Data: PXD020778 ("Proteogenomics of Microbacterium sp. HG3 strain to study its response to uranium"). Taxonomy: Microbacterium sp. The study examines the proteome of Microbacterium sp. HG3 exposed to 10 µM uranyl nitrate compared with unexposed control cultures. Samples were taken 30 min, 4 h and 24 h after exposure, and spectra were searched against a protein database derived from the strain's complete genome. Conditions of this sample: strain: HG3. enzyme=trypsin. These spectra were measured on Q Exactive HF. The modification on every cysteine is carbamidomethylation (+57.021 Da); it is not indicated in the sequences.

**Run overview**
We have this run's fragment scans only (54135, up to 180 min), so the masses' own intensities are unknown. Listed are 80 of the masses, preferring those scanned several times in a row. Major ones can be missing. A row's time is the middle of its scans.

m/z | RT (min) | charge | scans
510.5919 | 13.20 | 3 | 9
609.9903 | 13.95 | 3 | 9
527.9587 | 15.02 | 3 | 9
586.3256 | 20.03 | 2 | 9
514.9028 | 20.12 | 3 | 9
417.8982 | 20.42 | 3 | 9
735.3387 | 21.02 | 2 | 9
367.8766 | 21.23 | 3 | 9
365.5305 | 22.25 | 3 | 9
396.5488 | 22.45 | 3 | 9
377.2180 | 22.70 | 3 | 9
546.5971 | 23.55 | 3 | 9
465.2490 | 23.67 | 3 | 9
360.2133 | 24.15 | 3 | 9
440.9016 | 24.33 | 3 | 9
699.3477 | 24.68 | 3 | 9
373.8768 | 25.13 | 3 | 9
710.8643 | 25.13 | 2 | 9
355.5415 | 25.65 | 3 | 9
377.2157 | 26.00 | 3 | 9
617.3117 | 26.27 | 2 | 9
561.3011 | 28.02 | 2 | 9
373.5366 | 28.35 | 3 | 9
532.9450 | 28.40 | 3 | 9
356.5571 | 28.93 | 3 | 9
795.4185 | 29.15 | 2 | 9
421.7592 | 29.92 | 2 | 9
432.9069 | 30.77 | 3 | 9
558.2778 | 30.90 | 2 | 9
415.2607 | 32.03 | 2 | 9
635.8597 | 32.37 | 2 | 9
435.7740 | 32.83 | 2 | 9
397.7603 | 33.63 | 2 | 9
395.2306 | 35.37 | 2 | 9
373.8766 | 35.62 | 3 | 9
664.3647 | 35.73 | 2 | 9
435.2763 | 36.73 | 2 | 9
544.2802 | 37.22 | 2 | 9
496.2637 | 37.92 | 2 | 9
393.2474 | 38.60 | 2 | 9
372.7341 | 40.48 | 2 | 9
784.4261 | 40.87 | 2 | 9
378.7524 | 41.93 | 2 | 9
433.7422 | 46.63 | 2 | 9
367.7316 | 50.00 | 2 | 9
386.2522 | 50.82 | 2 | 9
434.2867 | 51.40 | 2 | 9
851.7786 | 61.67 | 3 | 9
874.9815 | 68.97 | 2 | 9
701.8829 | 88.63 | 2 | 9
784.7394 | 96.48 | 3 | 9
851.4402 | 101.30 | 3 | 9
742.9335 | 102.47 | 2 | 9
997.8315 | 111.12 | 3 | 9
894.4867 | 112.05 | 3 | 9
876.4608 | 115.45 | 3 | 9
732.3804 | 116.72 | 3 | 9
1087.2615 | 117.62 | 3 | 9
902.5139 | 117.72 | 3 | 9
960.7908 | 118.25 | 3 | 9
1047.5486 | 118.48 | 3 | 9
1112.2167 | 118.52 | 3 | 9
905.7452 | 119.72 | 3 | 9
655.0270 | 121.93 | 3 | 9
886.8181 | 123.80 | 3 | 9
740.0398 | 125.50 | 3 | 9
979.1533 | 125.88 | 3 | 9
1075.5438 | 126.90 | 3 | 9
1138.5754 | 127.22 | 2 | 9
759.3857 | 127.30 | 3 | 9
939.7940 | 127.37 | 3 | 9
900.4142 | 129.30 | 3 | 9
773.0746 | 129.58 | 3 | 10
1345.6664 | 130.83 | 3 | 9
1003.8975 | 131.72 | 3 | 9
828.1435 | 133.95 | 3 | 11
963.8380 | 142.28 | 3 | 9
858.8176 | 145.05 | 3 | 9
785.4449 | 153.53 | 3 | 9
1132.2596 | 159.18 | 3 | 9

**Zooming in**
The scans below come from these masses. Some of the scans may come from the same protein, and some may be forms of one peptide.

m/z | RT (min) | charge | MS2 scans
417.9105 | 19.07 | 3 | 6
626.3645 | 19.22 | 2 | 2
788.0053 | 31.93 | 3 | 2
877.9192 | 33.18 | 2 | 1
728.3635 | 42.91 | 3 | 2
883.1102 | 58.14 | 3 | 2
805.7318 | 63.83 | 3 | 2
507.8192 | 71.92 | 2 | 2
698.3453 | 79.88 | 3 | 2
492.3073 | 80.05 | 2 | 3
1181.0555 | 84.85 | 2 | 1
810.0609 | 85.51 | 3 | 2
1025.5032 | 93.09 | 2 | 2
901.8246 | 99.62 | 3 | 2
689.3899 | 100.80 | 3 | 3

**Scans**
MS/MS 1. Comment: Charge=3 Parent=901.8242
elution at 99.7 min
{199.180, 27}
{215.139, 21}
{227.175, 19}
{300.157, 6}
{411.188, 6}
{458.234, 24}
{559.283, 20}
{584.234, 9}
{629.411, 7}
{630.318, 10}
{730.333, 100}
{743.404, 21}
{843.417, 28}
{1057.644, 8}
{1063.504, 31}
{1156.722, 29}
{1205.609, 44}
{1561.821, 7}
Call: IIVFRPLFAVGGQELGYLPGDQGEK
Confidence: 0.90
From: ATP-binding protein (MLI01_18300, A0A4Y4B527, Microbacterium maritypicum)
Labelled peaks:
a2 199.18
b2 227.18
int(ELG) 300.16
b5 629.41
y7 730.33
y8 843.42
b9 1057.64
y10 1063.50
b10 1156.72
Probable second peptide in the scan: EIADAVTDFVLATPEGR, charge 2, m/z 902.46; its peaks: y4 458.23, y5 559.28, y6 630.32, y7 743.40, y11 1205.61

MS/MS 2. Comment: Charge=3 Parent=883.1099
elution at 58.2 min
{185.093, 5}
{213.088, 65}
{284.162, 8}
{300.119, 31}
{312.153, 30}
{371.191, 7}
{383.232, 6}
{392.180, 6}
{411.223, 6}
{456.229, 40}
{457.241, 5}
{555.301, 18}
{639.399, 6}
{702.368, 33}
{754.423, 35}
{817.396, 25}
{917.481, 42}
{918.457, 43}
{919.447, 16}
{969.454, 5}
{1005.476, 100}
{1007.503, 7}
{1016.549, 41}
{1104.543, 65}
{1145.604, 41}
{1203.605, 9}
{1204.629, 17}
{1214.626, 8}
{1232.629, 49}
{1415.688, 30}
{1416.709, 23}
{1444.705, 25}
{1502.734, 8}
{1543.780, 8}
Call: LRQQIDYVESPDVVSTDFVGSHR
Confidence: 0.99
From: Glyceraldehyde-3-phosphate dehydrogenase (NMQ05_12475, A0ACD4B3L6, Microbacterium maritypicum)
Labelled peaks:
int(SP) 185.09
int(PD) 213.09
int(SPD) 300.12
int(PDV) 312.15
int(IDY) 392.18
int(PDVV) 411.22
y4 456.23
y5 555.30
b5 639.40
y6 702.37
b6 754.42
y7 817.40
b7 917.48
y8 918.46
y9 1005.48
b8 1016.55
y10 1104.54
b9 1145.60
y11 1203.61
a10 1204.63
b10-H2O 1214.63
b10 1232.63
y13 1415.69
a12 1416.71
b12 1444.71
y14 1502.73
b13 1543.78

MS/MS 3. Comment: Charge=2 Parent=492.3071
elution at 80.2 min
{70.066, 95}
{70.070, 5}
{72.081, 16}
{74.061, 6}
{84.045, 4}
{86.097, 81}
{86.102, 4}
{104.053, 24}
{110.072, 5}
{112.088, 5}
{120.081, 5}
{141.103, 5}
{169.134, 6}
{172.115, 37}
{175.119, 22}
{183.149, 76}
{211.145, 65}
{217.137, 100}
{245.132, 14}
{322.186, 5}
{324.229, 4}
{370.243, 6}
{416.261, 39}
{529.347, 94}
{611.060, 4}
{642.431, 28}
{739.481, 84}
Call: MIPLIGALR
Confidence: 0.99
From: Glyceraldehyde-3-phosphate dehydrogenase (NMQ05_12475, A0ACD4B3L6, Microbacterium maritypicum)
Labelled peaks:
Imm-P 70.07
Imm-L/I 86.10
Imm-M 104.05
Imm-R-NH3 112.09
y1 175.12
int(IP-CO) 183.15
int(IP) 211.15
a2 217.14
b2 245.13
int(IPL) 324.23
y7++ 370.24
y4 416.26
y5 529.35
y6 642.43
y7 739.48

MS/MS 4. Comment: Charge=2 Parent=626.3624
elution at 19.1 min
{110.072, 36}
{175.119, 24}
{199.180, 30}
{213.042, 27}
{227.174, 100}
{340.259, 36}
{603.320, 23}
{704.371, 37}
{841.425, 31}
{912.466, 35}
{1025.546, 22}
Call: ILIAHTGGGSGLR
Confidence: 0.99
From: Glyceraldehyde-3-phosphate dehydrogenase (NMQ05_12475, A0ACD4B3L6, Microbacterium maritypicum)
Labelled peaks:
Imm-H 110.07
y1 175.12
a2 199.18
b2 227.17
b3 340.26
y7 603.32
y8 704.37
y9 841.43
y10 912.47
y11 1025.55

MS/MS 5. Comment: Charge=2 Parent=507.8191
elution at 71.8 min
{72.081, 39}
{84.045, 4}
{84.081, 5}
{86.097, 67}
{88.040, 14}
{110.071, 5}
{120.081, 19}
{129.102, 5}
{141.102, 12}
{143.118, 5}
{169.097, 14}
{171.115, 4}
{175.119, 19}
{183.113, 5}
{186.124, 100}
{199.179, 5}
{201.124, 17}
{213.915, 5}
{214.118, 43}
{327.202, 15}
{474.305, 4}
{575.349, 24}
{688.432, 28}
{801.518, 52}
Call: NVLLTVLSR
Confidence: 0.99
From: ATP-binding protein (MLI01_18300, A0A4Y4B527, Microbacterium maritypicum)
Labelled peaks:
Imm-V 72.08
Imm-L/I 86.10
y1 175.12
int(TV-H2O) 183.11
a2 186.12
int(TV) 201.12
b2 214.12
b3 327.20
y4 474.31
y5 575.35
y6 688.43
y7 801.52

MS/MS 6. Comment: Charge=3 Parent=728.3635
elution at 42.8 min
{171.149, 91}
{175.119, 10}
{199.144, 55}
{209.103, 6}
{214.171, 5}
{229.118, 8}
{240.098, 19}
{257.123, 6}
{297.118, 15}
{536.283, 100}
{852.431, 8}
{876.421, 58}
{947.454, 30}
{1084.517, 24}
Call: VVEQGATSDVLHAPQDPYTR
Confidence: 0.90
Labelled peaks:
a2 171.15
y1 175.12
b2 199.14
int(HA) 209.10
int(VE) 229.12
int(QGA) 257.12
y4 536.28
y7 876.42
y8 947.45
y9 1084.52

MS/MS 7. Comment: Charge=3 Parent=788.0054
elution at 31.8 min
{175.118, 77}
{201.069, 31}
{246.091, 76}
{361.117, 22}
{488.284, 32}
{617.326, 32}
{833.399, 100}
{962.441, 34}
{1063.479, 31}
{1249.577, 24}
Call: MNDSAAHRDDWTESEELAER
Confidence: 0.90
From: Glyceraldehyde-3-phosphate dehydrogenase (NMQ05_12475, A0ACD4B3L6, Microbacterium maritypicum)
Labelled peaks:
y1 175.12
b2 246.09
b3 361.12
y4 488.28
y5 617.33
y7 833.40
y8 962.44
y9 1063.48
y10 1249.58

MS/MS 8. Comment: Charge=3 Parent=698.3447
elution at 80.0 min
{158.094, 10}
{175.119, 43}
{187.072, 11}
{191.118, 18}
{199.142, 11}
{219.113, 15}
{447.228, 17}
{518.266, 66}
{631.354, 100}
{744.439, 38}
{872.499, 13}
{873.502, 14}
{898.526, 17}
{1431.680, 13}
Call: FAGSVTVDEDAEQIIANGTR
Confidence: 0.90
From: Glyceraldehyde-3-phosphate dehydrogenase (NMQ05_12475, A0ACD4B3L6, Microbacterium maritypicum)
Labelled peaks:
y1-NH3 158.09
y1 175.12
int(DA) 187.07
a2 191.12
b2 219.11
y4 447.23
y5 518.27
y6 631.35
y7 744.44
y8 872.50
y13 1431.68

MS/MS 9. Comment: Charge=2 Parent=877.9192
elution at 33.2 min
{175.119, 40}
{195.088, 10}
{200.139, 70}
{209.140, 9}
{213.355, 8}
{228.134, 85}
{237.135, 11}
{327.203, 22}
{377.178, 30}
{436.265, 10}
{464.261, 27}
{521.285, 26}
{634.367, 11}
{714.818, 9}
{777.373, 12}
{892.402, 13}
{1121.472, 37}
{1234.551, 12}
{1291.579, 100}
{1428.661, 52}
Call: NIVHGINDDTIADSDR
Confidence: 0.99
From: Glyceraldehyde-3-phosphate dehydrogenase (NMQ05_12475, A0ACD4B3L6, Microbacterium maritypicum)
Labelled peaks:
y1 175.12
int(HG) 195.09
a2 200.14
int(VH-CO) 209.14
b2 228.13
int(VH) 237.14
b3 327.20
y3 377.18
a4 436.27
b4 464.26
b5 521.29
b6 634.37
y13++ 714.82
y7 777.37
y8 892.40
y10 1121.47
y11 1234.55
y12 1291.58

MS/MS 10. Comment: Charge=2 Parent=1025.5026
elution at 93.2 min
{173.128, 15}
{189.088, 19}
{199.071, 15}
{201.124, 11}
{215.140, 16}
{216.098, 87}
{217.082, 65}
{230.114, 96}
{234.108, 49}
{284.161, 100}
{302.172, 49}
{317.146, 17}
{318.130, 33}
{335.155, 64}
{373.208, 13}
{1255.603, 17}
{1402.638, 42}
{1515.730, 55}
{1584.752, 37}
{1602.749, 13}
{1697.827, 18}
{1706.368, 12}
Call: STLATN[Deamidated]GTLHEEFLSLTQS
Confidence: 0.85
Labelled peaks:
int(LS-CO) 173.13
b2 189.09
int(LS) 201.12
int(TL) 215.14
y2-H2O 216.10
y2-NH3 217.08
int(TQ) 230.11
y2 234.11
b3-H2O 284.16
b3 302.17
y3-H2O 317.15
y3-NH3 318.13
y3 335.16
b4 373.21
b12 1255.60
b13 1402.64
b14 1515.73
b15-H2O 1584.75
b15 1602.75
b16-H2O 1697.83

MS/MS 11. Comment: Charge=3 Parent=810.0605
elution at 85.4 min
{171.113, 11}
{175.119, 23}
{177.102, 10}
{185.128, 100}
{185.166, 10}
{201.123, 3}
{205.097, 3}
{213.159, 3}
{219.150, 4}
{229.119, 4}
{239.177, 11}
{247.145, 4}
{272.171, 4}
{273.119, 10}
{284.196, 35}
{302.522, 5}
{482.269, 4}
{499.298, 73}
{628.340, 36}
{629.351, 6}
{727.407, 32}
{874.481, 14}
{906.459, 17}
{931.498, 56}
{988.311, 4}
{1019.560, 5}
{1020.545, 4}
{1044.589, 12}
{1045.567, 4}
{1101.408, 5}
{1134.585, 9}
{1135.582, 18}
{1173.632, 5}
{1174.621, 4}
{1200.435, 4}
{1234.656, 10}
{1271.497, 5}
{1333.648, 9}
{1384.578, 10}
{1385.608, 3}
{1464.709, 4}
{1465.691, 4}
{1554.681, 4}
Call: IAVLDEADHMCELGFVEPVQR
Confidence: 0.99
From: DEAD/DEAH box helicase (F6W70_11925, A0AAD3X2T5, Microbacterium maritypicum)
Labelled peaks:
int(AV) 171.11
y1 175.12
int(GF-CO) 177.10
b2 185.13
int(VL-CO) 185.17
int(LD-CO) 201.12
int(GF) 205.10
int(VL) 213.16
int(FV-CO) 219.15
int(LD) 229.12
int(FV) 247.15
b3 284.20
y4-NH3 482.27
y4 499.30
y5 628.34
y6 727.41
y7 874.48
y8 931.50
y9 1044.59
y10 1173.63
y11 1333.65
b12 1384.58
y12 1464.71
b14 1554.68

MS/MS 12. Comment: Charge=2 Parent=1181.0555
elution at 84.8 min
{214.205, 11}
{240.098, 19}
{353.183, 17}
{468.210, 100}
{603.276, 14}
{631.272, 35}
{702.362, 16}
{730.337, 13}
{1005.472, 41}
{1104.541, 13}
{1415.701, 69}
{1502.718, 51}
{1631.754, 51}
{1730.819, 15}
Against scan 2, the neutral mass is about 286.21 Da lighter. Recurring here: that scan's y6, y9, y10, y13 and y14. Shifted by that mass: that scan's b5 to 353.18 (b3 here), b6 to 468.21 (b4 here), b7 to 631.27 (b5 here), b8 to 730.34 (b6 here).
Call: [Gln->pyro-Glu]-QQIDYVESPDVVSTDFVGSHR
Confidence: 0.99
From: Glyceraldehyde-3-phosphate dehydrogenase (NMQ05_12475, A0ACD4B3L6, Microbacterium maritypicum)
Labelled peaks:
b2 240.10
b3 353.18
b4 468.21
a5 603.28
b5 631.27
y6 702.36
b6 730.34
y9 1005.47
y10 1104.54
y13 1415.70
y14 1502.72
y15 1631.75
y16 1730.82

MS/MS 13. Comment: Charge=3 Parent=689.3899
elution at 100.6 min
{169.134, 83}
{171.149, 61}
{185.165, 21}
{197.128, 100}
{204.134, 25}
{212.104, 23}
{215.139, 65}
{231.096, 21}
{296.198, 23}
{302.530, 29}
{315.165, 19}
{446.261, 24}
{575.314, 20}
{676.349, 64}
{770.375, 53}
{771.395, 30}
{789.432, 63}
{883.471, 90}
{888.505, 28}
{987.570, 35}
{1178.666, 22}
Call: FAEHSVVIPVVVITELEGK
Confidence: 0.50
Could also be: FAEHSVVLPVVVITELEGK (0.50)
Mass alone cannot separate the I and L versions.
From: ATP-binding protein (MLI01_18300, A0A4Y4B527, Microbacterium maritypicum)
Labelled peaks (best match):
int(PV-CO) 169.13
int(PV) 197.13
y2 204.13
int(IT) 215.14
int(TE) 231.10
int(PVV) 296.20
y3-H2O 315.17
y4 446.26
y5 575.31
y6 676.35
b7 770.38
y7 789.43
b8 883.47
y8 888.51
y9 987.57
b11 1178.67

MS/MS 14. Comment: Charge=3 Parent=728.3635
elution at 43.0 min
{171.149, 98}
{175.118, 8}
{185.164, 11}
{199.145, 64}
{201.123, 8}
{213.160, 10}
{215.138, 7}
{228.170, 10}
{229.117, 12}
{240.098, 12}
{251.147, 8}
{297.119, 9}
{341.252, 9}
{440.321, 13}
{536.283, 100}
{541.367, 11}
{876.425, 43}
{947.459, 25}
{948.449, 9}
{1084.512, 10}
The same precursor as scan 6 and at about the same time. Recurring here: scan 6's b2, y1, y4, y7, y8 and y9.
Call: VVEQGATSDVLHAPQDPYTR
Confidence: 0.90
Labelled peaks:
a2 171.15
y1 175.12
int(VL-CO) 185.16
b2 199.15
int(VE-CO) 201.12
int(VL) 213.16
int(VE) 229.12
y4 536.28
y7 876.43
y8 947.46
y9 1084.51

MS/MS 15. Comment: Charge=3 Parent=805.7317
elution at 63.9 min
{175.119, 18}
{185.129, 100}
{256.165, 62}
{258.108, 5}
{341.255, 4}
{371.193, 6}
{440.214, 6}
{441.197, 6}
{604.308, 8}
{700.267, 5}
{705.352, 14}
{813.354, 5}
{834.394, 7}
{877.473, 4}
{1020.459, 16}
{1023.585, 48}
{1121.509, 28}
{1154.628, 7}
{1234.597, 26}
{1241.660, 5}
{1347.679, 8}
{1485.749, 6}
Call: ALAICTVSDHIITGEETTAQER
Confidence: 0.65
Could also be: ALAICTVSDHILTGEETTAQER (0.20)
Mass alone cannot separate the I and L versions.
Labelled peaks (best match):
y1 175.12
b2 185.13
b3 256.17
int(QE) 258.11
y5 604.31
y6 705.35
y7 834.39
y9 1020.46
y10 1121.51
y11 1234.60
y12 1347.68

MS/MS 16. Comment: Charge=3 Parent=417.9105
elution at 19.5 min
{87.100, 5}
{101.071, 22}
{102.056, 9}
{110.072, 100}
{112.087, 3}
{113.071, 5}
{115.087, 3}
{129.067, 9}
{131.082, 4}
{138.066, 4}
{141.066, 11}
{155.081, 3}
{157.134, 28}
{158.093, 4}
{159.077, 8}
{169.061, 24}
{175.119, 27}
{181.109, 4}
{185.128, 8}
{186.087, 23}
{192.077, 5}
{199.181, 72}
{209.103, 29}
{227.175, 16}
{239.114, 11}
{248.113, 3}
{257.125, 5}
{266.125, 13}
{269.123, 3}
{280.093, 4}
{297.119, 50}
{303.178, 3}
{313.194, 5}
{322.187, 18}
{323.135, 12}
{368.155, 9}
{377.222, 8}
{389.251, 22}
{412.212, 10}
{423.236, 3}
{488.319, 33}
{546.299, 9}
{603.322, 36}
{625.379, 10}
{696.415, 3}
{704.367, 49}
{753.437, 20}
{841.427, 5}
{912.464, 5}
Same neutral mass as scan 4, at another charge and at about the same time. The peaks in common include scan 4's b2, y1, y7, y8, y9 and y10.
Call: ILIAHTGGGSGLR
Confidence: 0.99
From: Glyceraldehyde-3-phosphate dehydrogenase (NMQ05_12475, A0ACD4B3L6, Microbacterium maritypicum)
Labelled peaks:
Imm-H 110.07
Imm-R-NH3 112.09
int(TG-CO) 131.08
int(TG-H2O) 141.07
int(IA-CO) 157.13
y1-NH3 158.09
int(TG) 159.08
y1 175.12
int(AH-CO) 181.11
int(IA) 185.13
a2 199.18
int(AH) 209.10
b2 227.18
int(HT) 239.11
int(IAH) 322.19
y9-H2O++ 412.21
int(IAHT) 423.24
y6 546.30
y7 603.32
y8 704.37
y9 841.43
y10 912.46
Probable second peptide in the scan: EGQAIGAHVTLR, charge 3, m/z 417.90; its peaks: y3 389.25, y4 488.32, y5 625.38, y6 696.42, y7 753.44

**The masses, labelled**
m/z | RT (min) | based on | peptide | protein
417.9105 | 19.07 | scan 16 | ILIAHTGGGSGLR | Glyceraldehyde-3-phosphate dehydrogenase (A0ACD4B3L6)
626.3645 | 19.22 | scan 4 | ILIAHTGGGSGLR | Glyceraldehyde-3-phosphate dehydrogenase (A0ACD4B3L6)
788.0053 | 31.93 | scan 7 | MNDSAAHRDDWTESEELAER | Glyceraldehyde-3-phosphate dehydrogenase (A0ACD4B3L6)
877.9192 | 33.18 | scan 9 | NIVHGINDDTIADSDR | Glyceraldehyde-3-phosphate dehydrogenase (A0ACD4B3L6)
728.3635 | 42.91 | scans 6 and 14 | VVEQGATSDVLHAPQDPYTR | -
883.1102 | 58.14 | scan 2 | LRQQIDYVESPDVVSTDFVGSHR | Glyceraldehyde-3-phosphate dehydrogenase (A0ACD4B3L6)
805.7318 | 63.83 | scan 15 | ALAICTVSDHIITGEETTAQER (I or L uncertain) | -
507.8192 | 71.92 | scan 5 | NVLLTVLSR | ATP-binding protein (A0A4Y4B527)
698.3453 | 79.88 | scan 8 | FAGSVTVDEDAEQIIANGTR | Glyceraldehyde-3-phosphate dehydrogenase (A0ACD4B3L6)
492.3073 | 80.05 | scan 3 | MIPLIGALR | Glyceraldehyde-3-phosphate dehydrogenase (A0ACD4B3L6)
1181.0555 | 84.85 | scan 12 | [Gln->pyro-Glu]-QQIDYVESPDVVSTDFVGSHR | Glyceraldehyde-3-phosphate dehydrogenase (A0ACD4B3L6)
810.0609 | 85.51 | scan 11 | IAVLDEADHMCELGFVEPVQR | DEAD/DEAH box helicase (A0AAD3X2T5)
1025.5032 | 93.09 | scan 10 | STLATN[Deamidated]GTLHEEFLSLTQS | -
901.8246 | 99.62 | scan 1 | IIVFRPLFAVGGQELGYLPGDQGEK | ATP-binding protein (A0A4Y4B527)
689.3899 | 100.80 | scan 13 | FAEHSVVIPVVVITELEGK (I or L uncertain) | ATP-binding protein (A0A4Y4B527)

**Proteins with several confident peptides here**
- Scans 1, 5 and 13: 3 peptides of ATP-binding protein (MLI01_18300, A0A4Y4B527, Microbacterium maritypicum). These scans cover residues 53-71, 302-326 and 385-393 of its 460 residues.
- Scans 2, 3, 4, 7, 8, 9, 12 and 16: 7 peptides of Glyceraldehyde-3-phosphate dehydrogenase (NMQ05_12475, A0ACD4B3L6, Microbacterium maritypicum). These scans cover residues 1-29, 141-153, 183-202, 263-278 and 403-425 of its 482 residues.